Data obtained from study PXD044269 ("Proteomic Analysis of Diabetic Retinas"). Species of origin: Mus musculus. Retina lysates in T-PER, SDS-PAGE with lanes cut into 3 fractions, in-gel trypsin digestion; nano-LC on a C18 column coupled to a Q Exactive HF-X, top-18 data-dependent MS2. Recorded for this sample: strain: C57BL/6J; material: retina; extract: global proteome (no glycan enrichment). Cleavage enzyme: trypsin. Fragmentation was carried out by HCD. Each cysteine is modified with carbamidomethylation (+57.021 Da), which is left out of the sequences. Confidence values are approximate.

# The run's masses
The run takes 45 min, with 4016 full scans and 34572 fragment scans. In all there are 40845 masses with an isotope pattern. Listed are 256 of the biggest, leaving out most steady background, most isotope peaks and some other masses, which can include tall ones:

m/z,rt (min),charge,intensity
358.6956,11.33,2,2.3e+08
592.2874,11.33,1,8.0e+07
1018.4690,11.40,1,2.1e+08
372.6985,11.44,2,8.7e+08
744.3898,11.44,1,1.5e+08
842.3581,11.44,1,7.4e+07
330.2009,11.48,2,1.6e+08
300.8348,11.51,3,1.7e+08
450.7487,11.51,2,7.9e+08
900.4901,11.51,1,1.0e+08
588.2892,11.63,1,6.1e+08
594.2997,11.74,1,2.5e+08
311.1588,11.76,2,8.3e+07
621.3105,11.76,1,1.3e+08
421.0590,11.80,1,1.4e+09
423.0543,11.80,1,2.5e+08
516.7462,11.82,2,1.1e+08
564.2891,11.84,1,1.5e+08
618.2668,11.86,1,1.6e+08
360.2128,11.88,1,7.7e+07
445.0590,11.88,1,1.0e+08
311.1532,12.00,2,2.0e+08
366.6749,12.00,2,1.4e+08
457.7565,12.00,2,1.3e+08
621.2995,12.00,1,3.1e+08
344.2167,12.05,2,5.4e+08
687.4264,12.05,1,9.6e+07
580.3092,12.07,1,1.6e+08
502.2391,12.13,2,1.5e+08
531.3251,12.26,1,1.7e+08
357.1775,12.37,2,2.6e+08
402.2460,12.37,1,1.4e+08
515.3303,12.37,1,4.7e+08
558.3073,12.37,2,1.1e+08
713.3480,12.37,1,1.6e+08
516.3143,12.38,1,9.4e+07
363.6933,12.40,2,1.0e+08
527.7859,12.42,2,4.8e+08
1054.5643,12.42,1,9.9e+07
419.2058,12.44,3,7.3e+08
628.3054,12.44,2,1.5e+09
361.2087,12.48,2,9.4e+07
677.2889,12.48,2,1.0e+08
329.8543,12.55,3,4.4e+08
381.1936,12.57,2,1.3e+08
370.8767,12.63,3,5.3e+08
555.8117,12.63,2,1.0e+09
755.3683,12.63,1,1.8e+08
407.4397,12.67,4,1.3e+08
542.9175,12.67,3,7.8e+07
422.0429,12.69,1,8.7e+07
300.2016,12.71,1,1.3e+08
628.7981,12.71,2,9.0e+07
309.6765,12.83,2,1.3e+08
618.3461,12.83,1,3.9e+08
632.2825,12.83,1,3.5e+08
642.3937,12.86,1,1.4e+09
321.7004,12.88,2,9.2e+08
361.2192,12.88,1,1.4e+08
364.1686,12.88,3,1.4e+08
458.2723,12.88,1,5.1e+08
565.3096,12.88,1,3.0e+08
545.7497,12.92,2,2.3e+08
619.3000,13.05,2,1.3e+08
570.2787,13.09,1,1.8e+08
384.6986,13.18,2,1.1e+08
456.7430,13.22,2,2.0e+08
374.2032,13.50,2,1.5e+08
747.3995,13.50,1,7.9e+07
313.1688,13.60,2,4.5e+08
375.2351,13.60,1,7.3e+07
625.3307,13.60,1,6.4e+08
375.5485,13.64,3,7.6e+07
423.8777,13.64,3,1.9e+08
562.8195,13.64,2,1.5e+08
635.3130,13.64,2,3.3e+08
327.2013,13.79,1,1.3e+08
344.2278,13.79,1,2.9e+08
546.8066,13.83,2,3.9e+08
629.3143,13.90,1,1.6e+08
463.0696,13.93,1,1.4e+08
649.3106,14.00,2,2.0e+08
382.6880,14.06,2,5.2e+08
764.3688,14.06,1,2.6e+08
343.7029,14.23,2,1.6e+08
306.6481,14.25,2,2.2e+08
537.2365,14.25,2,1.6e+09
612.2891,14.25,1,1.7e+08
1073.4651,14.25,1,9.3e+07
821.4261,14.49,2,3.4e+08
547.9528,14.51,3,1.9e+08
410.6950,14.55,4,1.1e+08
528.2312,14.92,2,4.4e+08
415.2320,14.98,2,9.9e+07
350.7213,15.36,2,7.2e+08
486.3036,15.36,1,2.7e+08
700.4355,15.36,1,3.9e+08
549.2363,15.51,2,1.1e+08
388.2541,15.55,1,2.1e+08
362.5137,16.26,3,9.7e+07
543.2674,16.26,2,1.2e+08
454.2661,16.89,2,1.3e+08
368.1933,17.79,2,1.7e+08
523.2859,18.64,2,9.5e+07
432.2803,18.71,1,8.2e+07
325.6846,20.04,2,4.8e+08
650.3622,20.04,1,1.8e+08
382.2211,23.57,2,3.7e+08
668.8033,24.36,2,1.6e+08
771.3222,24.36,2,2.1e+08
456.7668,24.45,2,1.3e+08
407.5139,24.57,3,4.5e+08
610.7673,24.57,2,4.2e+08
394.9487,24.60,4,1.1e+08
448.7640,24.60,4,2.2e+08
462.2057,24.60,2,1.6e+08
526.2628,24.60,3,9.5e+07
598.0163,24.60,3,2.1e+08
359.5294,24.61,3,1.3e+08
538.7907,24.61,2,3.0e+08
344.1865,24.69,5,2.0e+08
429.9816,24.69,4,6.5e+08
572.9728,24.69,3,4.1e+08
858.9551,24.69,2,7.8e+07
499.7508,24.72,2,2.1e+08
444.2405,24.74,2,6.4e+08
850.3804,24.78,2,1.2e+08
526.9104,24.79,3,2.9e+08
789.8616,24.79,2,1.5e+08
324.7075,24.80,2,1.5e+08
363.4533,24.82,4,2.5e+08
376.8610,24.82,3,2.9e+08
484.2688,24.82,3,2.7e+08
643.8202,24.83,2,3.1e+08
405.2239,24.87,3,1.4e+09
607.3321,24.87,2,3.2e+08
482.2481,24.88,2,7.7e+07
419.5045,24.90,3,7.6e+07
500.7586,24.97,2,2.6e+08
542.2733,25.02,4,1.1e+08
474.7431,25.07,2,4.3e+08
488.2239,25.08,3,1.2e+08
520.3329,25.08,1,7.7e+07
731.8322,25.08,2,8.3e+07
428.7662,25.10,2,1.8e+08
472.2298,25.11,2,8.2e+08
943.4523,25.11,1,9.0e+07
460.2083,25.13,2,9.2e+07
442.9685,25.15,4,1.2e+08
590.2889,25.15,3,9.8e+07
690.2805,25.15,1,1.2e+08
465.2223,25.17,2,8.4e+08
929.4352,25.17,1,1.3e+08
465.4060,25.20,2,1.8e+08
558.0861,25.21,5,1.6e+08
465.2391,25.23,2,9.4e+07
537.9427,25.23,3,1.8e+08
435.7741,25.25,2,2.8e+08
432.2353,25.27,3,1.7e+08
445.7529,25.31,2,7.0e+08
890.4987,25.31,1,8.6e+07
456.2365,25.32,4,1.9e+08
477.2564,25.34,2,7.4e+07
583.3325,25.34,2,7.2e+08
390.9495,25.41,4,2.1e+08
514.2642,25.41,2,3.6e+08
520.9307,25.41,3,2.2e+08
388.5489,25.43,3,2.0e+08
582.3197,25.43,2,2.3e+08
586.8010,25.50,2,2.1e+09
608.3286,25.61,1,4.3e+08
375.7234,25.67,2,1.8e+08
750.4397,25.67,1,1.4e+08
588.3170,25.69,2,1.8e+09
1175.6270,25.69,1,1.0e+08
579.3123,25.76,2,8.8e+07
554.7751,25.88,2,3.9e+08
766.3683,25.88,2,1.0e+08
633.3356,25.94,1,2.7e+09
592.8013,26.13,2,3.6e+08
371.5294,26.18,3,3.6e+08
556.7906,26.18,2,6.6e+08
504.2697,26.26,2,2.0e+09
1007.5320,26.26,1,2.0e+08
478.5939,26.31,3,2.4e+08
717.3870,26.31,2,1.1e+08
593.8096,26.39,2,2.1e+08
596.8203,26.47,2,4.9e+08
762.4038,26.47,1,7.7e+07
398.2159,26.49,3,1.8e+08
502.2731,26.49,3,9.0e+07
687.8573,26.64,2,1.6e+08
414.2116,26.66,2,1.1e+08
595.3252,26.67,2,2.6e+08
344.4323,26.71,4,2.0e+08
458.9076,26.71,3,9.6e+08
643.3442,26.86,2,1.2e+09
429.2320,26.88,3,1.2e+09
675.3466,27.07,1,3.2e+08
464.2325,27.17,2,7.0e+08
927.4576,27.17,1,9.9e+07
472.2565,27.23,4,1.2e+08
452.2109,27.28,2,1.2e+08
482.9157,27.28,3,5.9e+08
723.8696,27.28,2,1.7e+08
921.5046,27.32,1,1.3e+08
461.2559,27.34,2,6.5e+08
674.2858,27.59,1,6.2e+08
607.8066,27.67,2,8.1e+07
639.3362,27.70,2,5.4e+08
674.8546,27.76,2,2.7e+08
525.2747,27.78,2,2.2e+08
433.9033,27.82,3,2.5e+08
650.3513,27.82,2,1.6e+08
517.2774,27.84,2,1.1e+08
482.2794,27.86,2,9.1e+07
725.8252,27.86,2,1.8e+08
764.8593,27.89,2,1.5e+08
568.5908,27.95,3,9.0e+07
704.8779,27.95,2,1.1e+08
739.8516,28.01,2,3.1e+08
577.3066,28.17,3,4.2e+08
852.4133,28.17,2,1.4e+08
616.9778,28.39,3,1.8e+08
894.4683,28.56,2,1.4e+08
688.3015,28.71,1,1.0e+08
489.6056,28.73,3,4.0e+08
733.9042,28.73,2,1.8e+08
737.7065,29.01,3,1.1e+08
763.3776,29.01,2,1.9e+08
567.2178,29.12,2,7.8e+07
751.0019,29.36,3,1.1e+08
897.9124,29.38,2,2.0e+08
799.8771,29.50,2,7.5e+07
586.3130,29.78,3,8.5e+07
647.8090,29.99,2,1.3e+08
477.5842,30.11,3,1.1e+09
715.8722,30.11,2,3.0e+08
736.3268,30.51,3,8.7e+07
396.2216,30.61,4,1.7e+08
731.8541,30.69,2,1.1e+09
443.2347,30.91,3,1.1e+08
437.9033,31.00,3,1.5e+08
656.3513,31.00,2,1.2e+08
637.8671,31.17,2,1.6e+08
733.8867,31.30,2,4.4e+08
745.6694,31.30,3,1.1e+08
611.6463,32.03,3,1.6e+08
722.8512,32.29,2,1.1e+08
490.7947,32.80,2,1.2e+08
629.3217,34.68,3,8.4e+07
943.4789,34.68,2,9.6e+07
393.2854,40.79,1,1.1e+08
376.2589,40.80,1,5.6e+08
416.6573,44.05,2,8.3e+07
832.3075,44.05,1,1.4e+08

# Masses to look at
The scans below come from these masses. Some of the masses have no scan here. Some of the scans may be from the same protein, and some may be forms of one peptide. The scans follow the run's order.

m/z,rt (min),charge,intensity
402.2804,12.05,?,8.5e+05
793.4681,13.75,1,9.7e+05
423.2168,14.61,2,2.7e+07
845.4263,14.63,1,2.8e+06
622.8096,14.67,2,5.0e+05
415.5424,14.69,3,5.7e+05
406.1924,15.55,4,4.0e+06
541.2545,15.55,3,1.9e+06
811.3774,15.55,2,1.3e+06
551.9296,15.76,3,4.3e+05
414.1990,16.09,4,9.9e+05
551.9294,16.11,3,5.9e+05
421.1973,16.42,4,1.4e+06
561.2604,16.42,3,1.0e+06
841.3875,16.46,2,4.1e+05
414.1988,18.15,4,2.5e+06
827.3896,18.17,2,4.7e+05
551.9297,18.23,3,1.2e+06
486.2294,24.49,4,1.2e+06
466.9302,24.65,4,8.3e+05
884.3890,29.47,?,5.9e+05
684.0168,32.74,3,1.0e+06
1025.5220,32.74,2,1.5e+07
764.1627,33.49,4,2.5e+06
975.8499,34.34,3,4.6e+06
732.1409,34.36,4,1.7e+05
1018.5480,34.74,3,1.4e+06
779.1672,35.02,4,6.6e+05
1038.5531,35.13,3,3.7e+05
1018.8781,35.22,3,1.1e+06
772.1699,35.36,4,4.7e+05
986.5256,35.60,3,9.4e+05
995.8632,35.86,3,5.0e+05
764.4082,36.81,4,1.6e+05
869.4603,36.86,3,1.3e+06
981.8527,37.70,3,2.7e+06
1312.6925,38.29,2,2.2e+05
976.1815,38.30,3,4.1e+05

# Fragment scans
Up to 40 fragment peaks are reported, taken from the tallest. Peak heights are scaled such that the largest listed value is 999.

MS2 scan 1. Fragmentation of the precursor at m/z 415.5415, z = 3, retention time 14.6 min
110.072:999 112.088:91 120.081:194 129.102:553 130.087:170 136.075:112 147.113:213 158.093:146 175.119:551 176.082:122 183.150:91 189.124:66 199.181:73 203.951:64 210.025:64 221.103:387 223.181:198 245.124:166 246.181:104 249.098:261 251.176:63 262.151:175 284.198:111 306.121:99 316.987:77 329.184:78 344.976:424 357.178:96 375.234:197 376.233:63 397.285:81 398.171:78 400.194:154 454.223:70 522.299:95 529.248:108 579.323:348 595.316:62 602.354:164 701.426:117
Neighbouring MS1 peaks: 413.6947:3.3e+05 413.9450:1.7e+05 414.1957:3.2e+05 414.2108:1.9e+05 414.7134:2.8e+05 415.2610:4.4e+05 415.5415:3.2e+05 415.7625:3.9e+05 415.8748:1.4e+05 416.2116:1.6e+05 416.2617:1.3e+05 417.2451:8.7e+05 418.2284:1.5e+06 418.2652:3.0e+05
Interpreted peaks:
110.072,immonium H
112.088,immonium R-17
120.081,immonium F
158.093,y1-17
175.119,y1
245.124,y2-17
262.151,y2
375.234,y3
400.194,b3
522.299,y4
579.323,y5
Peptide call: RQDEHGFISR (0.99)
From: Alpha-crystallin B chain (Cryab, P23927)

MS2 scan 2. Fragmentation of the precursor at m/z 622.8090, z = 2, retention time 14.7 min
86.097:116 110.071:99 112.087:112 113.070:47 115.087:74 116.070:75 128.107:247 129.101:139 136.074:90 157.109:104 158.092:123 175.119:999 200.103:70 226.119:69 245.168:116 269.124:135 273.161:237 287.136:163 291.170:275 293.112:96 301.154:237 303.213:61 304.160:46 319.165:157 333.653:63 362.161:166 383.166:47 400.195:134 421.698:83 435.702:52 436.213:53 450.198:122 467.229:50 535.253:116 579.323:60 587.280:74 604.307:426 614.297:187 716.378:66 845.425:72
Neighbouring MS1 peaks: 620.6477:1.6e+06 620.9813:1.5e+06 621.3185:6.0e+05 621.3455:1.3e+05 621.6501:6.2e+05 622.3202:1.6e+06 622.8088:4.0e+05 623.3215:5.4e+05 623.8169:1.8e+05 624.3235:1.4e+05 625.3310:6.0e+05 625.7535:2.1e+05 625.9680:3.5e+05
The same neutral mass as scan 1, in a different charge state and at about the same time. The peaks in common include that scan's b3, y1 and y5.
Interpreted peaks:
86.097,immonium L/I
110.071,immonium H
112.087,immonium R-17
157.109,y1-18
158.092,y1-17
175.119,y1
333.653,b5(2+)
362.161,b6(2+)
383.166,b3-17
400.195,b3
435.702,b7(2+)
579.323,y5
614.297,precursor-17(2+)
716.378,y6
845.425,y7
Peptide call: RQDEHGFISR (0.99)
From: Alpha-crystallin B chain (Cryab, P23927)

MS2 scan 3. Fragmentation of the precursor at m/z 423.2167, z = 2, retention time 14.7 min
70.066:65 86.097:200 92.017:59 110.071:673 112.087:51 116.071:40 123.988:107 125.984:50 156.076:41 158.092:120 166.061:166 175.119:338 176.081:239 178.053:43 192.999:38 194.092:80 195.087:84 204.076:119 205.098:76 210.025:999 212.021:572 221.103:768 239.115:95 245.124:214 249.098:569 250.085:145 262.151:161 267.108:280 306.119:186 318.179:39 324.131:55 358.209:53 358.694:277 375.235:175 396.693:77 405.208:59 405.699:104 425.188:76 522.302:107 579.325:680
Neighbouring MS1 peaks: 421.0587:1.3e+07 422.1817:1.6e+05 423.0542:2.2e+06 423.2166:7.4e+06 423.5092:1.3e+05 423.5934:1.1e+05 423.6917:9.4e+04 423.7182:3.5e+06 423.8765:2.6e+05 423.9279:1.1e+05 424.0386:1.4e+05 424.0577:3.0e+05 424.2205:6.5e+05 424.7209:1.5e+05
Against scan 1, this peptide measures about 399.18 Da lighter. Shared peaks include that scan's y1, y2, y3, y4 and y5.
Interpreted peaks:
86.097,immonium L/I
110.071,immonium H
112.087,immonium R-17
158.092,y1-17
175.119,y1
195.087,HG internal
205.098,GF internal
239.115,a2
245.124,y2-17
249.098,b2-18
262.151,y2
267.108,b2
306.119,b3-18
318.179,GFI internal
324.131,b3
358.209,y3-17
358.694,y6(2+)
375.235,y3
522.302,y4
579.325,y5
Peptide call: EHGFISR (0.99)
From: Alpha-crystallin B chain (Cryab, P23927) (or a close relative)

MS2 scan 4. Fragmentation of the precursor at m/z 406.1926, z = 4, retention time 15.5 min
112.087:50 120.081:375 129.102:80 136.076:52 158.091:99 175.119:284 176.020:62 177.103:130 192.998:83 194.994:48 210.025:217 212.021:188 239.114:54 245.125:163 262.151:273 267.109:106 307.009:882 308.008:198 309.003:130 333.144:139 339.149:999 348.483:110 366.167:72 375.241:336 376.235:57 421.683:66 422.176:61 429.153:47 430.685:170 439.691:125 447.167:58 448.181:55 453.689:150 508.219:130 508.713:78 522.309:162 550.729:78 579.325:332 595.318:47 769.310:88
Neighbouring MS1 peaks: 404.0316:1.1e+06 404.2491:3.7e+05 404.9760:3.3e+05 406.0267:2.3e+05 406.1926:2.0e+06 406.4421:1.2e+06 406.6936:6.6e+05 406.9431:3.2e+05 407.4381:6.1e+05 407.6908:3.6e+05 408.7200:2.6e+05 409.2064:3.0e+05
Interpreted peaks:
112.087,immonium R-17
120.081,immonium F
158.091,y1-17
175.119,y1
239.114,a2
245.125,y2-17
262.151,y2
267.109,b2
348.483,b8(3+)
453.689,b7(2+)
522.309,y4
550.729,b9(2+)
579.325,y5
Peptide call: HEERQD[-18.0106]EHGFISR (0.40); HEE[-18.0106]RQDEHGFISR (0.25); HEERQDE[-18.0106]HGFISR (0.25); something else (0.10)
From: Alpha-crystallin B chain (Cryab, P23927)

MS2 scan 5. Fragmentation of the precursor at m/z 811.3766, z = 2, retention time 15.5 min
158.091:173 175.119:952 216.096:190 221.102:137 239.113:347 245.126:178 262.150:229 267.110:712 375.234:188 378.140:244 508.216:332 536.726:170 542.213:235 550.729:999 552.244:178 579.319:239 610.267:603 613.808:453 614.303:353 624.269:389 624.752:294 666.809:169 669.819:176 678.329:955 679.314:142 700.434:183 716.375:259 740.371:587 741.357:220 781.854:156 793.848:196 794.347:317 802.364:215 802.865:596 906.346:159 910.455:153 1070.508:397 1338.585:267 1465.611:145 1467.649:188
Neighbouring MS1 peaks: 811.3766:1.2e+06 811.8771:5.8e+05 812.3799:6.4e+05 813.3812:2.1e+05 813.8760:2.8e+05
Against scan 2, the neutral mass is about 377.14 Da heavier. Recurring here: that scan's y1, y5 and y6. Shifted by that mass, divided by the ion's charge: scan 2's b6(2+) to 550.729 (b9(2+) here), b7(2+) to 624.269 (b10(2+) here).
Interpreted peaks:
158.091,y1-17
175.119,y1
239.113,a2
245.126,y2-17
262.150,y2
267.110,b2
375.234,y3
378.140,b3-18
542.213,b9-17(2+)
550.729,b9(2+)
552.244,b4
579.319,y5
613.808,y10(2+)
624.269,b10(2+)
669.819,y11-17(2+)
678.329,y11(2+)
716.375,y6
802.364,precursor-18(2+)
802.865,precursor-17(2+)
1070.508,y9
1467.649,y12-17
Peptide call: HEERQD[-18.0106]EHGFISR (0.55); HEERQDE[-18.0106]HGFISR (0.30); something else (0.15)
From: Alpha-crystallin B chain (Cryab, P23927)

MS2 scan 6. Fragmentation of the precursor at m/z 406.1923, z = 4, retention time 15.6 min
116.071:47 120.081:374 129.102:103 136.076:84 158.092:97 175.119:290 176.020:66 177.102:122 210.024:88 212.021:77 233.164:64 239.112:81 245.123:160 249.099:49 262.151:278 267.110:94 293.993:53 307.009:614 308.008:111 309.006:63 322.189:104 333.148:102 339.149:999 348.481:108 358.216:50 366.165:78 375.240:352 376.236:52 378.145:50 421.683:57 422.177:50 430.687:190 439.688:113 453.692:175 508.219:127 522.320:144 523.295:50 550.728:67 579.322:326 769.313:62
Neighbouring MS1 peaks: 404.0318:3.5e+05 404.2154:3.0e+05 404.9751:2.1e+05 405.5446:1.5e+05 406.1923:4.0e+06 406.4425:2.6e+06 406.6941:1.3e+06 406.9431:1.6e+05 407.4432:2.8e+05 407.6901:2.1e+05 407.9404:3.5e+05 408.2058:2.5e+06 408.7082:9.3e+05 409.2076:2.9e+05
Interpreted peaks:
120.081,immonium F
158.092,y1-17
175.119,y1
239.112,a2
245.123,y2-17
249.099,b2-18
262.151,y2
267.110,b2
348.481,b8(3+)
375.240,y3
378.145,b3-18
453.692,b7(2+)
550.728,b9(2+)
579.322,y5
Peptide call: HEERQD[-18.0106]EHGFISR (0.30); HEE[-18.0106]RQDEHGFISR (0.25); HE[-18.0106]ERQDEHGFISR (0.15); HEERQDE[-18.0106]HGFISR (0.15)
From: Alpha-crystallin B chain (Cryab, P23927)

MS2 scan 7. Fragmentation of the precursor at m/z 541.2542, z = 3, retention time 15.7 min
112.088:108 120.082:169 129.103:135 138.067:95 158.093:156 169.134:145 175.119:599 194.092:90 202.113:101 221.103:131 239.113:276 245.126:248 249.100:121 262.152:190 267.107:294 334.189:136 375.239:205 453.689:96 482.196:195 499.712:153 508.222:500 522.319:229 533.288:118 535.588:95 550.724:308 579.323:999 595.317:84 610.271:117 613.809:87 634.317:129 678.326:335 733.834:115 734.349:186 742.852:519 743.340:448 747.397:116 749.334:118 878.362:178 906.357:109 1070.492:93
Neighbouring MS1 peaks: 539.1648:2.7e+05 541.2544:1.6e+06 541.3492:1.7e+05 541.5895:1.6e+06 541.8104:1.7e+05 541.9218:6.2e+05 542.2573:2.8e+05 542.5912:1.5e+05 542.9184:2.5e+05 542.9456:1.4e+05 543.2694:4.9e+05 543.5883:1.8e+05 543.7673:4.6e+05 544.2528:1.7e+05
Relative to scan 2, this peptide measures about 377.14 Da heavier. The peaks in common include that scan's y1 and y5. Moved by the same mass, divided by the ion's charge: that scan's b6(2+) to 550.724 (b9(2+) here).
Interpreted peaks:
112.088,immonium R-17
120.082,immonium F
158.093,y1-17
175.119,y1
239.113,a2
245.126,y2-17
249.100,b2-18
262.152,y2
267.107,b2
375.239,y3
453.689,b7(2+)
535.588,precursor-17(3+)
550.724,b9(2+)
579.323,y5
613.809,y10(2+)
678.326,y11(2+)
733.834,y12-18(2+)
734.349,y12-17(2+)
742.852,y12(2+)
906.357,b7
1070.492,y9
Peptide call: HEERQD[-18.0106]EHGFISR (0.55); HEERQDE[-18.0106]HGFISR (0.30); something else (0.15)
From: Alpha-crystallin B chain (Cryab, P23927)

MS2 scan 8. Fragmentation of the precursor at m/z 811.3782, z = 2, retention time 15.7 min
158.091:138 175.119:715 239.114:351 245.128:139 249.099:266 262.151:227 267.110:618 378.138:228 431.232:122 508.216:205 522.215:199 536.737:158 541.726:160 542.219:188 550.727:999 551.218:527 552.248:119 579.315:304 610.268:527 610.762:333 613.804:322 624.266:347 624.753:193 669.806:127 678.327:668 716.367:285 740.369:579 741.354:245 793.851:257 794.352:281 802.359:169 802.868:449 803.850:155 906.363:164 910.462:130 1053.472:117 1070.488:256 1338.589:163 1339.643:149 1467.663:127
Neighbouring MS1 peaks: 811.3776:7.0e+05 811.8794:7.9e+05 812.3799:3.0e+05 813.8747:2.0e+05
Relative to scan 2, this peptide measures about 377.14 Da heavier. The peaks in common include that scan's y1 and y5. Shifted by that mass, divided by the ion's charge: scan 2's b5(2+) to 522.215 (b8(2+) here), b6(2+) to 550.727 (b9(2+) here), b7(2+) to 624.266 (b10(2+) here).
Interpreted peaks:
158.091,y1-17
175.119,y1
239.114,a2
245.128,y2-17
249.099,b2-18
262.151,y2
267.110,b2
378.138,b3-18
522.215,b8(2+)
541.726,b9-18(2+)
542.219,b9-17(2+)
550.727,b9(2+)
552.248,b4
579.315,y5
613.804,y10(2+)
624.266,b10(2+)
669.806,y11-17(2+)
678.327,y11(2+)
802.359,precursor-18(2+)
802.868,precursor-17(2+)
906.363,b7
1053.472,y9-17
1070.488,y9
1467.663,y12-17
Peptide call: HEERQD[-18.0106]EHGFISR (0.55); HEERQDE[-18.0106]HGFISR (0.30)
From: Alpha-crystallin B chain (Cryab, P23927)

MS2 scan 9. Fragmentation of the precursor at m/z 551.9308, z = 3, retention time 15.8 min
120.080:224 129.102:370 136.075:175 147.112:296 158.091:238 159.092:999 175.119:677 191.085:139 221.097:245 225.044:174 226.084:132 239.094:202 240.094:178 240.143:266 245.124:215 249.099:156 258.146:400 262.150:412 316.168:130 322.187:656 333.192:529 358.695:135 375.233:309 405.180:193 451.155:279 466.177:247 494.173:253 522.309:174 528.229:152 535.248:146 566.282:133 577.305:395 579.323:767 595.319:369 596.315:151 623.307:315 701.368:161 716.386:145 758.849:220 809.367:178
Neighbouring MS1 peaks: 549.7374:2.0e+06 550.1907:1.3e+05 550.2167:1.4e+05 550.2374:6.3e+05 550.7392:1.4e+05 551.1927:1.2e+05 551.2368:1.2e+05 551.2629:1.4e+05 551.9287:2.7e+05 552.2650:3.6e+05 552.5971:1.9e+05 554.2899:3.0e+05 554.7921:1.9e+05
Interpreted peaks:
120.080,immonium F
158.091,y1-17
175.119,y1
245.124,y2-17
249.099,b2-18
262.150,y2
358.695,y6(2+)
375.233,y3
405.180,b6(2+)
522.309,y4
579.323,y5
716.386,y6
758.849,y12(2+)
809.367,b6
Peptide call: HEE[+14.0157]RQDEHGFISR (0.40); HE[+14.0157]ERQDEHGFISR (0.35); HEERQD[+14.0157]EHGFISR (0.10); something else (0.15)
From: Alpha-crystallin B chain (Cryab, P23927)

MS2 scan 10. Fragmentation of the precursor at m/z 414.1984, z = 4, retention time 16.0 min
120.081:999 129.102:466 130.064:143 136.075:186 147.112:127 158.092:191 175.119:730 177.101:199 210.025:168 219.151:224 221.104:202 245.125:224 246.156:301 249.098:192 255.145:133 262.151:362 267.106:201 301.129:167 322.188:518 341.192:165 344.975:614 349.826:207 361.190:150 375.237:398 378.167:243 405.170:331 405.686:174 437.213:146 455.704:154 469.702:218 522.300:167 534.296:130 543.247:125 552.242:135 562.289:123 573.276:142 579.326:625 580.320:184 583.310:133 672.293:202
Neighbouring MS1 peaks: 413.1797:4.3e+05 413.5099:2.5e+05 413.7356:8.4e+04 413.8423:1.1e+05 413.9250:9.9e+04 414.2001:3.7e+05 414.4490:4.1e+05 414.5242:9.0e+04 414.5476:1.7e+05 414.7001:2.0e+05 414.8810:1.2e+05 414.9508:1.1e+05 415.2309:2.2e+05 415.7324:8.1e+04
Interpreted peaks: none
Peptide call: unidentified

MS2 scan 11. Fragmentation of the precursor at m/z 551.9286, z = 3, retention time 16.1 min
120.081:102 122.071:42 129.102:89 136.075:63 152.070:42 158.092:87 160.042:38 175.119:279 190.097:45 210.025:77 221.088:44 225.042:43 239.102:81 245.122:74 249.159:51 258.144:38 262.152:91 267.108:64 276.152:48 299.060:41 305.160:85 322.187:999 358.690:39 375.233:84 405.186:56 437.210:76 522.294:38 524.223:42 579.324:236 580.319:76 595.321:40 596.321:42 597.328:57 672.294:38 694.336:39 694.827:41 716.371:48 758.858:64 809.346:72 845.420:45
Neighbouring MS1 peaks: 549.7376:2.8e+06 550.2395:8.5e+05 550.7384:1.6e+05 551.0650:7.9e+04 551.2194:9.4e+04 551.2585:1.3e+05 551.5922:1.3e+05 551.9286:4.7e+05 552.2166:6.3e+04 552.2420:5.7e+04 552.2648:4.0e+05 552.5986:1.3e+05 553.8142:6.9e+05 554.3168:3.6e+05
Compared with scan 2, this peptide measures about 409.16 Da heavier. Recurring here: scan 2's y1, y5, y6 and y7. Shifted by that mass: scan 2's b3 to 809.346 (b6 here).
Interpreted peaks:
120.081,immonium F
158.092,y1-17
175.119,y1
245.122,y2-17
262.152,y2
267.108,b2
358.690,y6(2+)
375.233,y3
405.186,b6(2+)
522.294,y4
579.324,y5
694.336,y11(2+)
716.371,y6
758.858,y12(2+)
809.346,b6
845.420,y7
Peptide call: HEERQD[+14.0157]EHGFISR (0.55); HEE[+14.0157]RQDEHGFISR (0.30); something else (0.15)
From: Alpha-crystallin B chain (Cryab, P23927)

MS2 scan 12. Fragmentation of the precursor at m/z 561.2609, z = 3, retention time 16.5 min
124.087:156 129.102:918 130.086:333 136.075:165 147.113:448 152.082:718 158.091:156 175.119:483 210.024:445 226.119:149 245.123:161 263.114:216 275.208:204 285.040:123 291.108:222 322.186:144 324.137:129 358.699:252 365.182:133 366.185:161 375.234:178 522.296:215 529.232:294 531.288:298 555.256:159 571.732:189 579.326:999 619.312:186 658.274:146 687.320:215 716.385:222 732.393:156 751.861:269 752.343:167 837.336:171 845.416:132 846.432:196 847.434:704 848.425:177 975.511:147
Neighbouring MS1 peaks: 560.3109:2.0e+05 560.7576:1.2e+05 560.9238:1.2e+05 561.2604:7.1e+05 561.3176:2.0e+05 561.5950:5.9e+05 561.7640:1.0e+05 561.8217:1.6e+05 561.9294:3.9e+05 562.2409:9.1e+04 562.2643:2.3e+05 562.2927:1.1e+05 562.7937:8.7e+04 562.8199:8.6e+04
Relative to scan 2, the neutral mass is about 437.16 Da heavier. Recurring here: that scan's y1, y5, y6 and y7. Shifted by that mass: that scan's b3 to 837.336 (b6 here).
Interpreted peaks:
152.082,a1
158.091,y1-17
175.119,y1
245.123,y2-17
291.108,b2-18
358.699,y6(2+)
375.234,y3
522.296,y4
529.232,ERQD internal
555.256,precursor-18(3+)
571.732,b9-18(2+)
579.326,y5
687.320,y11(2+)
716.385,y6
751.861,y12(2+)
837.336,b6
845.416,y7
Peptide call: [+42.0106]-HEERQDEHGFISR (0.85); something else (0.15)
From: Alpha-crystallin B chain (Cryab, P23927)

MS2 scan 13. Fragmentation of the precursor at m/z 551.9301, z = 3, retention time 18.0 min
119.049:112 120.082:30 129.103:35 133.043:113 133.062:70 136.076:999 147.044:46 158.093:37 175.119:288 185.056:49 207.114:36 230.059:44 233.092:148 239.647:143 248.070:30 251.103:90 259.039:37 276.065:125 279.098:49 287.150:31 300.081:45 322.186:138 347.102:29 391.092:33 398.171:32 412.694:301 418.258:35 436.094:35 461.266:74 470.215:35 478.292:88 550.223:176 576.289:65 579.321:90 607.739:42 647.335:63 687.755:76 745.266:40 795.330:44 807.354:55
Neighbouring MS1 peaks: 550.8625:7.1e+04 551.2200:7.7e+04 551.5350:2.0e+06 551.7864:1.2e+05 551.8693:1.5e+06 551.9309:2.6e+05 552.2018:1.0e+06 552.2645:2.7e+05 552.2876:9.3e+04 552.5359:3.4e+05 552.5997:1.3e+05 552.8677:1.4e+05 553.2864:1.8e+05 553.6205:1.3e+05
Interpreted peaks:
120.082,immonium F
158.093,y1-17
175.119,y1
398.171,b6(2+)
579.321,y5
795.330,b6
Peptide call: HEERQDE[+14.0157]HGFISR (0.35); something else (0.65)
From: Alpha-crystallin B chain (Cryab, P23927), if the peptide is right

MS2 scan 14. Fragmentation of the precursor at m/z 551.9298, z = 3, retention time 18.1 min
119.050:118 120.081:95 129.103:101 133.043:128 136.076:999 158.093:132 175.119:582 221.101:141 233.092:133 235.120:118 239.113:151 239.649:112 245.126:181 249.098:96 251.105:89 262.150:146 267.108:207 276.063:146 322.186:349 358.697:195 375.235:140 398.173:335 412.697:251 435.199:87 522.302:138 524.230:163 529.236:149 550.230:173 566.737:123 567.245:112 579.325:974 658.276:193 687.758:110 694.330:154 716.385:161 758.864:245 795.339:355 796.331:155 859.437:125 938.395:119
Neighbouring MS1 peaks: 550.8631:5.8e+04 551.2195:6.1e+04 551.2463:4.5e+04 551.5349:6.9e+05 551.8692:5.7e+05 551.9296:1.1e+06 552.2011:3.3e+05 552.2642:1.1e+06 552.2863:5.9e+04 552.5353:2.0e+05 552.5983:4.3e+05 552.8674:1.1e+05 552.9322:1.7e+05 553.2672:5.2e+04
Compared with scan 12, this peptide measures about 27.99 Da lighter. The peaks in common include scan 12's y1, y3, y4, y5, y6 and y6(2+).
Interpreted peaks:
120.081,immonium F
158.093,y1-17
175.119,y1
239.113,a2
245.126,y2-17
249.098,b2-18
262.150,y2
267.108,b2
358.697,y6(2+)
375.235,y3
398.173,b6(2+)
522.302,y4
529.236,ERQD internal
566.737,b9(2+)
579.325,y5
694.330,y11(2+)
716.385,y6
758.864,y12(2+)
795.339,b6
859.437,y7
938.395,b7
Peptide call: HEERQDE[+14.0157]HGFISR (0.90)
From: Alpha-crystallin B chain (Cryab, P23927)

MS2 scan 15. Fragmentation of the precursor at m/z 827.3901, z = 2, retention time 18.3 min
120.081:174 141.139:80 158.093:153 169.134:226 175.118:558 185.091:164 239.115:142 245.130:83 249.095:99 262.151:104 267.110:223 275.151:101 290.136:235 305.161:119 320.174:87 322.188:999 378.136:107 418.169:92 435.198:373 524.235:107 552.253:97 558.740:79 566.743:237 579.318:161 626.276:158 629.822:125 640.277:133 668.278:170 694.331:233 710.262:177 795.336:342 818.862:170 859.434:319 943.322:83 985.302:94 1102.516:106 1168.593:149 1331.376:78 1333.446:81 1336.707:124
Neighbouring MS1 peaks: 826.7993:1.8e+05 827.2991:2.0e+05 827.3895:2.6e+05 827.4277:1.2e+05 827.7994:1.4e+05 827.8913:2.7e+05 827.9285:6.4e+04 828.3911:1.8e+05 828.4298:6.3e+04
Same neutral mass as scan 14, at another charge and at about the same time. Recurring here: scan 14's b2, b6, b9(2+), y1, y2, y5, y7 and y11(2+).
Interpreted peaks:
120.081,immonium F
158.093,y1-17
175.118,y1
239.115,a2
249.095,b2-18
262.151,y2
267.110,b2
378.136,b3-18
552.253,b4
566.743,b9(2+)
579.318,y5
629.822,y10(2+)
640.277,b10(2+)
694.331,y11(2+)
795.336,b6
818.862,precursor-17(2+)
859.434,y7
1102.516,y9
Peptide call: HEERQDE[+14.0157]HGFISR (0.90)
From: Alpha-crystallin B chain (Cryab, P23927)

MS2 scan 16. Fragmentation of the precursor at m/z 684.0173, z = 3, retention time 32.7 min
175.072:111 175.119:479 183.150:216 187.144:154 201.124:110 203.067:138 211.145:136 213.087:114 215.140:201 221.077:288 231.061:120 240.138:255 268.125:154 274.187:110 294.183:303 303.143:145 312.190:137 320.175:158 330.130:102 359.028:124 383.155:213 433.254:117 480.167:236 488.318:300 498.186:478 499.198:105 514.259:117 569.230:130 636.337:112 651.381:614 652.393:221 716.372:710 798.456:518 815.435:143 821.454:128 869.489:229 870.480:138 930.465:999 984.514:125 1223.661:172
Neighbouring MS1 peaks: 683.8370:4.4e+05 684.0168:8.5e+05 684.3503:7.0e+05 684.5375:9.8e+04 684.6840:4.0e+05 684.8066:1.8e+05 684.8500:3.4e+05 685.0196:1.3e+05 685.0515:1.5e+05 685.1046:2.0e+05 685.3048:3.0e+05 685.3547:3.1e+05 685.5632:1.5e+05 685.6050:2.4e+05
Interpreted peaks:
203.067,y2-18
221.077,y2
294.183,PLT-18 internal
303.143,b2-17
312.190,PLT internal
320.175,b2
330.130,DVD internal
433.254,b3
514.259,b9(2+)
716.372,b6
815.435,b7
930.465,b8
Peptide call: YRIPADVDPLTITSSLSSD (0.90)
From: Alpha-crystallin B chain (Cryab, P23927)

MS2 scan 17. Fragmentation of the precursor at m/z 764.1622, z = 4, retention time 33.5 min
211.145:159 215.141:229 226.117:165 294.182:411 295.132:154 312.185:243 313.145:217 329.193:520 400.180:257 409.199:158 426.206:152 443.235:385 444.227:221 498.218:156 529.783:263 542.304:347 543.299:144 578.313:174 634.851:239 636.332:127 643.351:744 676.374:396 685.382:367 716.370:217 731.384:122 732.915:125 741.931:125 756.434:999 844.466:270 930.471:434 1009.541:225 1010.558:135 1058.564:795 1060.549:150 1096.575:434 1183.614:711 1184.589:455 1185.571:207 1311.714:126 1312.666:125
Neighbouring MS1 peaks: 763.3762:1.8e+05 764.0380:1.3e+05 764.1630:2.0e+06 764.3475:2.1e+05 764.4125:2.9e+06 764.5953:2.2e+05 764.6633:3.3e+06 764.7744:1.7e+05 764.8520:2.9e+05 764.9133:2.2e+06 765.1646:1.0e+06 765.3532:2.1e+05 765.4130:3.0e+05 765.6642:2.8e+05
Interpreted peaks:
211.145,IP internal
215.141,LT internal
329.193,y3
426.206,y4-17
443.235,y4
498.218,PADVD internal
529.783,b9(2+)
542.304,y5
578.313,b10(2+)
634.851,b11(2+)
643.351,y6
676.374,b12-18(2+)
685.382,b12(2+)
732.915,b13-18(2+)
756.434,y7
844.466,b7
1009.541,y10
1058.564,b9
1096.575,y11
1183.614,y12
Peptide call: KYRIPADVDPLTITSSLSSD[-18.0106]GVLTVNGPR (0.80); something else (0.20)
From: Alpha-crystallin B chain (Cryab, P23927), if the peptide is right

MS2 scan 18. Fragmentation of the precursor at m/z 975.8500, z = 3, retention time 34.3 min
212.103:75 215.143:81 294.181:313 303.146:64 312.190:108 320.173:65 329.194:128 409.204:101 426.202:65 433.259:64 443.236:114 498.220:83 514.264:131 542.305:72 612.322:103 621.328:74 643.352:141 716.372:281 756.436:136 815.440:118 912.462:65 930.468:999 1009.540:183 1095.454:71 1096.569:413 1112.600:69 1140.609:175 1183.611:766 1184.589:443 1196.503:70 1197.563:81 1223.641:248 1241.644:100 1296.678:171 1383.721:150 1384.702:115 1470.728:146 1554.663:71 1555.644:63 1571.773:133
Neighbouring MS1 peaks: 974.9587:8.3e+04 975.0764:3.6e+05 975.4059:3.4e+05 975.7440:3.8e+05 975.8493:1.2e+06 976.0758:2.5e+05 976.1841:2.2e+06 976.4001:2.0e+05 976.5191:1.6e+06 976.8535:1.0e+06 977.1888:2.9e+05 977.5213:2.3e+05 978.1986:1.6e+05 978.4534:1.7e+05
Compared with scan 16, this peptide measures about 875.50 Da heavier. Shared peaks include that scan's b2, b3, b6, b7, b8 and b9(2+). Shifted by that mass: that scan's y2 to 1096.569 (y11 here).
Interpreted peaks:
294.181,PLT-18 internal
303.146,b2-17
312.190,PLT internal
320.173,b2
329.194,y3
433.259,b3
443.236,y4
498.220,PADVD internal
514.264,b9(2+)
542.305,y5
612.322,b11-18(2+)
621.328,b11(2+)
643.352,y6
716.372,b6
756.436,y7
815.440,b7
912.462,b8-18
930.468,b8
1009.540,y10
1096.569,y11
1140.609,b10
1183.611,y12
1223.641,b11-18
1241.644,b11
1296.678,y13
1383.721,y14
Peptide call: YRIPADVDPLTITSSLSSD[-18.0106]GVLTVNGPR (0.85); something else (0.15)
From: Alpha-crystallin B chain (Cryab, P23927)

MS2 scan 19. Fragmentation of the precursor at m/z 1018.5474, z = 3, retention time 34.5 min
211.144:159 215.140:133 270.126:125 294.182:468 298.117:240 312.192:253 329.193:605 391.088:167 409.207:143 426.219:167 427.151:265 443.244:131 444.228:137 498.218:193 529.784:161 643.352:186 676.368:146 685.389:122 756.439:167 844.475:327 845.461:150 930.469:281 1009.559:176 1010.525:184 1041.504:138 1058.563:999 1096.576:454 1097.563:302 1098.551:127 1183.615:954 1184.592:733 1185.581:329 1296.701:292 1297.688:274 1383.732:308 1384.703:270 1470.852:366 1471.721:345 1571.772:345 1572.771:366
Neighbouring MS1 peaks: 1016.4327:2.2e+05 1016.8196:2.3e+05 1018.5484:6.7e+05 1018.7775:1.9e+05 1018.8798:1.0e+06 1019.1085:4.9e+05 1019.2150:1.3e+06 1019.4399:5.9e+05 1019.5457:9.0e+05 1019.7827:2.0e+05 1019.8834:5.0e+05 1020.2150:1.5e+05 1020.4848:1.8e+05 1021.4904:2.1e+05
Interpreted peaks:
211.144,IP internal
215.140,LT internal
294.182,PLT-18 internal
312.192,PLT internal
329.193,y3
426.219,y4-17
443.244,y4
529.784,b9(2+)
643.352,y6
676.368,b12-18(2+)
685.389,b12(2+)
756.439,y7
844.475,b7
1009.559,y10
1058.563,b9
1096.576,y11
1183.615,y12
1296.701,y13
1297.688,b25-17(2+)
1383.732,y14
1571.772,y16
1572.771,y16 M+1
Peptide call: KYRIPADVDPLTITSSLSSD[-18.0106]GVLTVNGPR (0.35); something else (0.65)
From: Alpha-crystallin B chain (Cryab, P23927), if the peptide is right

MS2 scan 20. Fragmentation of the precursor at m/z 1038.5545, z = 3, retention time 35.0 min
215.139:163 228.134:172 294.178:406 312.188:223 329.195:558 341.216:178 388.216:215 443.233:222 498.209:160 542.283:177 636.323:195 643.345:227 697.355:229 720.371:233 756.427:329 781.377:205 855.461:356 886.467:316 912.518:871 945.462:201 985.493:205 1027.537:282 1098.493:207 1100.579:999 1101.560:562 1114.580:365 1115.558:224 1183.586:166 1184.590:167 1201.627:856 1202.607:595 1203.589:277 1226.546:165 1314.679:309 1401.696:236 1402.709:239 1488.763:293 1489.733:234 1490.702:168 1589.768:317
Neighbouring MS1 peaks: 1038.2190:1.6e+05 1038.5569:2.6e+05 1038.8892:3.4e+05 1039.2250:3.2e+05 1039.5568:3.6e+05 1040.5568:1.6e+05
Interpreted peaks: none
Peptide call: no peptide assigned

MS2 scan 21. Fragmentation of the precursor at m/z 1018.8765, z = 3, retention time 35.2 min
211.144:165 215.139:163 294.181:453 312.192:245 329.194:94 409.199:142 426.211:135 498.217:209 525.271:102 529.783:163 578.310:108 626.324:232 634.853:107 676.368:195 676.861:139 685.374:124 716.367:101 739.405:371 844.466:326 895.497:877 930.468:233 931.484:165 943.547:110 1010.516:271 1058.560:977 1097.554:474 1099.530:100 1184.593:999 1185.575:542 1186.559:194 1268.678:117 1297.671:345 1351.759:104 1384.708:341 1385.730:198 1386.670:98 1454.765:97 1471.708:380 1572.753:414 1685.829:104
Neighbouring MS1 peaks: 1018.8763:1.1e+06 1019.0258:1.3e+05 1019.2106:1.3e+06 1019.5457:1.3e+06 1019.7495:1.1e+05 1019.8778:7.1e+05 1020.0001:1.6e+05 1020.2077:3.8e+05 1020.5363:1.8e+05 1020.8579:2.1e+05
Interpreted peaks:
211.144,IP internal
215.139,LT internal
294.181,PLT-18 internal
312.192,PLT internal
329.194,y3
426.211,y4
498.217,PADVD internal
525.271,y5
529.783,b9(2+)
578.310,b10(2+)
626.324,y6
634.853,b11(2+)
676.368,b12-18(2+)
676.861,b12-17(2+)
685.374,b12(2+)
739.405,y7
844.466,b7
895.497,y9
943.547,b8
1010.516,y10
1058.560,b9
1097.554,y11
1184.593,y12
1268.678,b11
1297.671,y13
1384.708,y14
1454.765,y28-18(2+)
Peptide call: KYRIPADVDPLTITSSLSSDGVLTVN[-17.0265]GPR (0.75); something else (0.25)
From: Alpha-crystallin B chain (Cryab, P23927), if the peptide is right

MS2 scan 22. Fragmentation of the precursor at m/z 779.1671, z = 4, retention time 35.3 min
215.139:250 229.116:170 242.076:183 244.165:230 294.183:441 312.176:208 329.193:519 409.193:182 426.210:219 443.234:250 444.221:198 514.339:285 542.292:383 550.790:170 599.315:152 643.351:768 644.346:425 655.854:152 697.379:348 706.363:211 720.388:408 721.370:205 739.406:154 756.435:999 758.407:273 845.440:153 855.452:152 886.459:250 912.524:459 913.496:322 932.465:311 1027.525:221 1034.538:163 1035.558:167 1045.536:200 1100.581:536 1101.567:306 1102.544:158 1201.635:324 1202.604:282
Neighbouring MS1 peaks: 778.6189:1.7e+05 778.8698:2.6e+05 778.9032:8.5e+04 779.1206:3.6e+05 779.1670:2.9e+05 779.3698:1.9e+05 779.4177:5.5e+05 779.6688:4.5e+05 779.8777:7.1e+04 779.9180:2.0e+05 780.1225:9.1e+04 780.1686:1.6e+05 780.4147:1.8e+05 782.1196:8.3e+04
Interpreted peaks:
215.139,LT internal
329.193,y3
426.210,y4-17
443.234,y4
550.790,b9(2+)
599.315,b10(2+)
643.351,y6
655.854,b11(2+)
697.379,b12-18(2+)
739.406,y7-17
756.435,y7
912.524,y9
1100.581,b9
1101.567,b20(2+)
Peptide call: [+42.0106]-KYRIPADVDPLTITSSLSSDGVLTVNGPR (0.30); something else (0.70)
From: Alpha-crystallin B chain (Cryab, P23927), if the peptide is right

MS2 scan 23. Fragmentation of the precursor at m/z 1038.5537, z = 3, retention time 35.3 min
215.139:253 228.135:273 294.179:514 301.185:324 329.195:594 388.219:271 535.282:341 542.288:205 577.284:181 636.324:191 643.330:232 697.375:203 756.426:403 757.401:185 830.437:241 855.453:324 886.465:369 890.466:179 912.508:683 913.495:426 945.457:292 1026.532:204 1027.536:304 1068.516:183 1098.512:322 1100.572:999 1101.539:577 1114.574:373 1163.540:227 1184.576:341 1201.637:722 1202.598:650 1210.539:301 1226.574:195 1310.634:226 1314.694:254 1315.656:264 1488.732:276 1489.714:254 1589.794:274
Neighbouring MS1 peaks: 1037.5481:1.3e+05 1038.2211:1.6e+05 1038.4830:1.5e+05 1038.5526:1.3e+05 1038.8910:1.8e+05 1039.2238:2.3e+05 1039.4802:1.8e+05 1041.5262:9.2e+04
Interpreted peaks:
329.195,y3
542.288,y5
697.375,b12-18(2+)
756.426,y7
886.465,b7
912.508,y9
1027.536,y10
1100.572,b9
1101.539,b20(2+)
1114.574,y11
1184.576,y12-17
1201.637,y12
1314.694,y13
1488.732,y15
1589.794,y16
Peptide call: [+42.0106]-KYRIPADVDPLTITSSLSSDGVLTVNGPR (0.30); something else (0.70)
From: Alpha-crystallin B chain (Cryab, P23927), if the peptide is right

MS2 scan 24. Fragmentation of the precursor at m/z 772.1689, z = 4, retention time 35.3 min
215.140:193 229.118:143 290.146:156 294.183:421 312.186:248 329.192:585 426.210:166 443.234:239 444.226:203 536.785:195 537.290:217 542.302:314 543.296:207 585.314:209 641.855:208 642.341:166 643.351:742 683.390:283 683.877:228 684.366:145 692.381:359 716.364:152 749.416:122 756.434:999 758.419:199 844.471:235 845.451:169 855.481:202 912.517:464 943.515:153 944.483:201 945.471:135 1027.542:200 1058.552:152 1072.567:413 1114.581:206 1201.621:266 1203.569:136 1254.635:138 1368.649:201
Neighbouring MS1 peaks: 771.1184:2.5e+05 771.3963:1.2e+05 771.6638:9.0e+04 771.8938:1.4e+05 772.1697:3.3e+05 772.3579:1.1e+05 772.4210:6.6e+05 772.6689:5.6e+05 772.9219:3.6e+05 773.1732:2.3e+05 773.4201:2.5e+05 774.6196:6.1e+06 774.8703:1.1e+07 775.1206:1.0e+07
Interpreted peaks: none
Peptide call: none found

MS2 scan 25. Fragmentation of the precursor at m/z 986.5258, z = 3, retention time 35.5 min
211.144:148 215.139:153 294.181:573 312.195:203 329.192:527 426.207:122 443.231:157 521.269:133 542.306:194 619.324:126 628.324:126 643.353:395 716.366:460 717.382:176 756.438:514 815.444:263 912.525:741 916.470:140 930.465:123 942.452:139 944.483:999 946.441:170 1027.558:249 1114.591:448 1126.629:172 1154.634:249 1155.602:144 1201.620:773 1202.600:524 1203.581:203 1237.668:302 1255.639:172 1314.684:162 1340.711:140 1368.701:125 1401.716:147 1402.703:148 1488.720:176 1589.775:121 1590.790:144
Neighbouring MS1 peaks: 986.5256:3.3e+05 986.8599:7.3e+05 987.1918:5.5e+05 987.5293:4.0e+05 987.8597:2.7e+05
Interpreted peaks: none
Peptide call: unknown

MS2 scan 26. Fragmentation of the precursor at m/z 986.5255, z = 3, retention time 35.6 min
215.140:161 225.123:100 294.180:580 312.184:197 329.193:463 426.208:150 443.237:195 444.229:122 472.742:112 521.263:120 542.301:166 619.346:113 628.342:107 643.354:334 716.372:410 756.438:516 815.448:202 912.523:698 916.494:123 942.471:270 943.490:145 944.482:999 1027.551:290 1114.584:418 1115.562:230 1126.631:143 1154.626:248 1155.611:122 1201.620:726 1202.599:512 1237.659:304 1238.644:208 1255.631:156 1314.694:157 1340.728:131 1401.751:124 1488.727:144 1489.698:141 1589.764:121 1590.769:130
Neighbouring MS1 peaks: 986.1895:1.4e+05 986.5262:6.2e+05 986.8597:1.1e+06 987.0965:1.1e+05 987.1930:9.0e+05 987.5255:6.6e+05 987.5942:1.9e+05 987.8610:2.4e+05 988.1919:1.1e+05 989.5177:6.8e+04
Interpreted peaks: none
Peptide call: no reliable match

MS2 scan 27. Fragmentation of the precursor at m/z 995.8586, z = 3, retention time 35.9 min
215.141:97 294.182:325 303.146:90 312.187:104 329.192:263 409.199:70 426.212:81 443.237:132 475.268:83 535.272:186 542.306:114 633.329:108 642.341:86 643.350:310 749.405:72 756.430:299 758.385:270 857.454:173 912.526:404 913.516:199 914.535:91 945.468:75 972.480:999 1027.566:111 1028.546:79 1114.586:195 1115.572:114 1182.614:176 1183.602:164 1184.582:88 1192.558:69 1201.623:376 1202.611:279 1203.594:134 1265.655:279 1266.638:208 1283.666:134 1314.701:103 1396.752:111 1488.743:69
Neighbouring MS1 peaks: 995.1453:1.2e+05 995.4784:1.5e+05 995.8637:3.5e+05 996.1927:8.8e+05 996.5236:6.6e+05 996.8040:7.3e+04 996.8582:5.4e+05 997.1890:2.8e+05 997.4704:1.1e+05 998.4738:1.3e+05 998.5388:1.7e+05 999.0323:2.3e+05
Against scan 18, the neutral mass is about 60.03 Da heavier. Recurring here: scan 18's y3, y4, y5 and y7.
Interpreted peaks:
215.141,LT internal
329.192,y3
426.212,y4-17
443.237,y4
475.268,b3
535.272,b9(2+)
542.306,y5
633.329,b11-18(2+)
642.341,b11(2+)
643.350,b5
749.405,b13(2+)
756.430,y7
758.385,b6
857.454,b7
912.526,y9
972.480,b8
1027.566,y10
1114.586,y11
1115.572,b21(2+)
1182.614,b10
1183.602,y12-18
1184.582,y12-17
1201.623,y12
1265.655,b11-18
1266.638,b11-17
1283.666,b11
1314.701,y13
1396.752,b12
Peptide call: [+42.0106]-YRIPADVDPLTITSSLSSDGVLTVNGPR (0.80); something else (0.20)
From: Alpha-crystallin B chain (Cryab, P23927), if the peptide is right

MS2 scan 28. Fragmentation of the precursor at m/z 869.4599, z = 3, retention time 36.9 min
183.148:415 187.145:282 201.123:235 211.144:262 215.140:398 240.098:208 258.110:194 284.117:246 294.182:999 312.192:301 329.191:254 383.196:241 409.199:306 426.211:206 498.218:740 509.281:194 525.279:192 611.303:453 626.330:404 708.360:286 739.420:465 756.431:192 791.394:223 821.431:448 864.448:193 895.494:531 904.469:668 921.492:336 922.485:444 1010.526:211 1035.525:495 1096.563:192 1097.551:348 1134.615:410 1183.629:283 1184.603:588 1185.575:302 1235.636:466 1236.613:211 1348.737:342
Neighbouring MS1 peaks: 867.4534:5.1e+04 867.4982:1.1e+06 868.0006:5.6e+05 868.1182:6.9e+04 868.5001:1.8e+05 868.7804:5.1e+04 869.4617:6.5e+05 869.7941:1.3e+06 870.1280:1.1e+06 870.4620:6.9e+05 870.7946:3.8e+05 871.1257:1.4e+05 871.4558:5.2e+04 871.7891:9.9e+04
Interpreted peaks:
183.148,a2
187.145,LT-28 internal
201.123,SL internal
211.144,b2
215.140,LT internal
294.182,PLT-18 internal
312.192,PLT internal
329.191,y3
426.211,y4-17
498.218,PADVD internal
525.279,y5-17
611.303,b6
626.330,y6-17
708.360,b7
739.420,y7-17
756.431,y7
821.431,b8
895.494,y9-17
904.469,b9-18
922.485,b9
1096.563,y11
1183.629,y12
Peptide call: IPADVDPLTITSSLSSD[-18.0106]GVLTVNGPR (0.15); IPADVDPLTITSSLSS[-18.0106]DGVLTVNGPR (0.15); something else (0.70)
From: Alpha-crystallin B chain (Cryab, P23927), if the peptide is right

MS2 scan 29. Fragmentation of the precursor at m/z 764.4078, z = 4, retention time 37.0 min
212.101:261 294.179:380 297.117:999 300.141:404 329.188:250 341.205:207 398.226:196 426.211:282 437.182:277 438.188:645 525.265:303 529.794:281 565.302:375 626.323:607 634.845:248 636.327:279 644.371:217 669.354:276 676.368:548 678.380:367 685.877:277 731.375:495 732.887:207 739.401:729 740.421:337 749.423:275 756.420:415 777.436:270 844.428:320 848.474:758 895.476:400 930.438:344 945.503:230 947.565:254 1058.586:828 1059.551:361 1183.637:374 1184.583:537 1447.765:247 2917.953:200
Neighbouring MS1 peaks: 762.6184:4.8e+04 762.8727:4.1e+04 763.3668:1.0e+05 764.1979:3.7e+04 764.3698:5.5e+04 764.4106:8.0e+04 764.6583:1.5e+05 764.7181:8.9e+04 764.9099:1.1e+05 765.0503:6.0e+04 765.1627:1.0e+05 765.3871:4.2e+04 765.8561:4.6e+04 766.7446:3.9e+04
Interpreted peaks:
329.188,y3
426.211,y4
525.265,y5
529.794,b9(2+)
626.323,y6
634.845,b11(2+)
676.368,b12-18(2+)
739.401,y7
1184.583,y12
Peptide call: KYRIPADVDPLTITSSLSSDGVLTVN[-17.0265]GPR (0.40); something else (0.60)
From: Alpha-crystallin B chain (Cryab, P23927), if the peptide is right

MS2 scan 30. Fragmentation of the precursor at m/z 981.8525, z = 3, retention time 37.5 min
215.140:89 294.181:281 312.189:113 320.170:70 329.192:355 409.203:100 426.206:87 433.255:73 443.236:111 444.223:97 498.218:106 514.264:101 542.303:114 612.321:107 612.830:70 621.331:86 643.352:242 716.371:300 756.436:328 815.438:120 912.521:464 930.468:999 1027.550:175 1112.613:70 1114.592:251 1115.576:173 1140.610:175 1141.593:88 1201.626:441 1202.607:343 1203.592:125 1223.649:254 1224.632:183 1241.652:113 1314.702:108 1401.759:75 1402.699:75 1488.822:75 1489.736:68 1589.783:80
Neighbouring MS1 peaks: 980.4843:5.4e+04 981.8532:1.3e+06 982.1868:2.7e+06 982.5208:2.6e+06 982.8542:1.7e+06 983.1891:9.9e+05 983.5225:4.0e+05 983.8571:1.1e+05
Relative to scan 18, this peptide measures about 18.01 Da heavier. The peaks in common include scan 18's b10, b11, b11(2+), y3, y4, y5, y6 and y7. Moved by the same mass: that scan's y10 to 1027.550, y11 to 1114.592, y12 to 1201.626, y13 to 1314.702.
Interpreted peaks:
215.140,LT internal
320.170,b2
329.192,y3
426.206,y4-17
433.255,b3
443.236,y4
498.218,PADVD internal
514.264,b9(2+)
542.303,y5
612.321,b11-18(2+)
621.331,b11(2+)
643.352,y6
716.371,b6
756.436,y7
815.438,b7
912.521,y9
930.468,b8
1027.550,y10
1112.613,a10
1114.592,y11
1140.610,b10
1201.626,y12
1223.649,b11-18
1224.632,b11-17
1241.652,b11
1314.702,y13
Peptide call: YRIPADVDPLTITSSLSSDGVLTVNGPR (0.99)
From: Alpha-crystallin B chain (Cryab, P23927)

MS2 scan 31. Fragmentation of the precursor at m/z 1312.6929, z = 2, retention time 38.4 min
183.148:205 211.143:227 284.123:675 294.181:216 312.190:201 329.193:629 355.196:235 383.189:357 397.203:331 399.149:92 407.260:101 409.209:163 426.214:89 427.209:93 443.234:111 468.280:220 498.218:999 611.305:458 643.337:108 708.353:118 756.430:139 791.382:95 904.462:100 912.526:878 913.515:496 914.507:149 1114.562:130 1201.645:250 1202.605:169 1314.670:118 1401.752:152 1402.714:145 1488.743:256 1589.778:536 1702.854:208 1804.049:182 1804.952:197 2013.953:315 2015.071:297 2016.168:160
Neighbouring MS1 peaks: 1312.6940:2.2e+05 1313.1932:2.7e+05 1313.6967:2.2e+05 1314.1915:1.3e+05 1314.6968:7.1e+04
Relative to scan 30, this peptide measures about 319.16 Da lighter. The peaks in common include scan 30's y3, y4, y7 and y9. Shifted by that mass: that scan's b6 to 397.203 (b4 here), b8 to 611.305 (b6 here).
Interpreted peaks:
183.148,a2
211.143,b2
284.123,PAD internal
294.181,PLT-18 internal
312.190,PLT internal
329.193,y3
383.189,PADV internal
397.203,b4
426.214,y4-17
443.234,y4
498.218,PADVD internal
611.305,b6
708.353,b7
756.430,y7
904.462,b9-18
912.526,y9
1401.752,y14
1488.743,y15
Peptide call: IPADVDPLTITSSLSSDGVLTVNGPR (0.90)
From: Alpha-crystallin B chain (Cryab, P23927)

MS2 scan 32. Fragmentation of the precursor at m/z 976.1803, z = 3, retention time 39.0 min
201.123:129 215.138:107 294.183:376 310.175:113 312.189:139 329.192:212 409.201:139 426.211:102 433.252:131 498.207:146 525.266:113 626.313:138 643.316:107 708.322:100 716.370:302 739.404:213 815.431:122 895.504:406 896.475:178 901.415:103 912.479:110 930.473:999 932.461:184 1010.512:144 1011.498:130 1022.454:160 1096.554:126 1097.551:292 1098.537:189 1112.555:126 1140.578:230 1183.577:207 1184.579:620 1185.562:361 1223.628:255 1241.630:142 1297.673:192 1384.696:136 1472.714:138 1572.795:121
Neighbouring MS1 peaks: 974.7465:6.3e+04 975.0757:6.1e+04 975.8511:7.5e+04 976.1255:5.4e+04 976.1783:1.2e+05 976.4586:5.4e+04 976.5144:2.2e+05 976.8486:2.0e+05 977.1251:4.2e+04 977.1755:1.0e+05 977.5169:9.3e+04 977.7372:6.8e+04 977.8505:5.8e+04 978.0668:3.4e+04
Relative to scan 30, the neutral mass is about 17.02 Da lighter. Recurring here: scan 30's b3, b6, b7, b8, b11 and y3. Moved by the same mass: scan 30's y4 to 426.211, y7 to 739.404, y9 to 895.504, y10 to 1010.512, y13 to 1297.673.
Interpreted peaks:
201.123,SL internal
215.138,LT internal
312.189,PLT internal
329.192,y3
426.211,y4
433.252,b3
525.266,y5
626.313,y6
716.370,b6
739.404,y7
815.431,b7
895.504,y9
930.473,b8
1010.512,y10
1097.551,y11
1140.578,b10
1184.579,y12
1223.628,b11-18
1241.630,b11
1297.673,y13
1384.696,y14
1572.795,y16
Peptide call: YRIPADVDPLTITSSLSSDGVLTVN[-17.0265]GPR (0.75); something else (0.25)
From: Alpha-crystallin B chain (Cryab, P23927), if the peptide is right

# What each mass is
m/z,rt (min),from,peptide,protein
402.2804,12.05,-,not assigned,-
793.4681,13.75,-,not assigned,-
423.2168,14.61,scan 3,EHGFISR,Cryab (or a close relative)
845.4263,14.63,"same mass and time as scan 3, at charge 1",EHGFISR,Cryab (or a close relative)
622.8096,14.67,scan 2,RQDEHGFISR,Cryab
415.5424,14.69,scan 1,RQDEHGFISR,Cryab
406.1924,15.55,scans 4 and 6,HEERQD[-18.0106]EHGFISR (site uncertain),Cryab
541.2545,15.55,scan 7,HEERQD[-18.0106]EHGFISR (site uncertain),Cryab
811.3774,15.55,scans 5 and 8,HEERQD[-18.0106]EHGFISR (site uncertain),Cryab
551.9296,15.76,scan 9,HEE[+14.0157]RQDEHGFISR (site uncertain),Cryab
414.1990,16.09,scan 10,not assigned,-
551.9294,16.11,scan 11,HEERQD[+14.0157]EHGFISR (site uncertain),Cryab
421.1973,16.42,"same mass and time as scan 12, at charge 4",[+42.0106]-HEERQDEHGFISR,Cryab
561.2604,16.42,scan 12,[+42.0106]-HEERQDEHGFISR,Cryab
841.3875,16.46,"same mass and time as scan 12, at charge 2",[+42.0106]-HEERQDEHGFISR,Cryab
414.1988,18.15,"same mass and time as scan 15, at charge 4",HEERQDE[+14.0157]HGFISR,Cryab
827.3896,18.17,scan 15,HEERQDE[+14.0157]HGFISR,Cryab
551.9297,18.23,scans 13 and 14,HEERQDE[+14.0157]HGFISR,Cryab
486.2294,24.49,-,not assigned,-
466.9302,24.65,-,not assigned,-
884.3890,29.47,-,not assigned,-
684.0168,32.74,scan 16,YRIPADVDPLTITSSLSSD,Cryab
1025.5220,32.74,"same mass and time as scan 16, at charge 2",YRIPADVDPLTITSSLSSD,Cryab
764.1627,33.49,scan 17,KYRIPADVDPLTITSSLSSD[-18.0106]GVLTVNGPR (uncertain),"Cryab, if the peptide is right"
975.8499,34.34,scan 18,YRIPADVDPLTITSSLSSD[-18.0106]GVLTVNGPR,Cryab
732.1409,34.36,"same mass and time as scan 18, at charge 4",YRIPADVDPLTITSSLSSD[-18.0106]GVLTVNGPR,Cryab
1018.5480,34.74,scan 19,KYRIPADVDPLTITSSLSSD[-18.0106]GVLTVNGPR (only a guess),"Cryab, if the peptide is right"
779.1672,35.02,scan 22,[+42.0106]-KYRIPADVDPLTITSSLSSDGVLTVNGPR (only a guess),"Cryab, if the peptide is right"
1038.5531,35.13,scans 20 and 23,[+42.0106]-KYRIPADVDPLTITSSLSSDGVLTVNGPR (only a guess),"Cryab, if the peptide is right"
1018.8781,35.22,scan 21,KYRIPADVDPLTITSSLSSDGVLTVN[-17.0265]GPR (uncertain),"Cryab, if the peptide is right"
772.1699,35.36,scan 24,not assigned,-
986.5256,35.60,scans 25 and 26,not assigned,-
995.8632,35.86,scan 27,[+42.0106]-YRIPADVDPLTITSSLSSDGVLTVNGPR (uncertain),"Cryab, if the peptide is right"
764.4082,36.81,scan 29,KYRIPADVDPLTITSSLSSDGVLTVN[-17.0265]GPR (only a guess),"Cryab, if the peptide is right"
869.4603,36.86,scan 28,IPADVDPLTITSSLSSD[-18.0106]GVLTVNGPR (only a guess),"Cryab, if the peptide is right"
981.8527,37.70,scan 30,YRIPADVDPLTITSSLSSDGVLTVNGPR,Cryab
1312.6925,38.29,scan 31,IPADVDPLTITSSLSSDGVLTVNGPR,Cryab
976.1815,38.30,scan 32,YRIPADVDPLTITSSLSSDGVLTVN[-17.0265]GPR (uncertain),"Cryab, if the peptide is right"

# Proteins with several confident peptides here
- Scans 1, 2, 3, 4, 5, 6, 7, 8, 9, 11, 12, 14, 15, 16, 18, 30 and 31: 6 peptides of Alpha-crystallin B chain (Cryab, P23927). These scans cover residues 104-116 and 122-149 of its 175 residues. 1 of the peptides could also come from a close relative. Scans 13, 17, 19, 21, 22, 23, 27, 28, 29 and 32 may belong here too.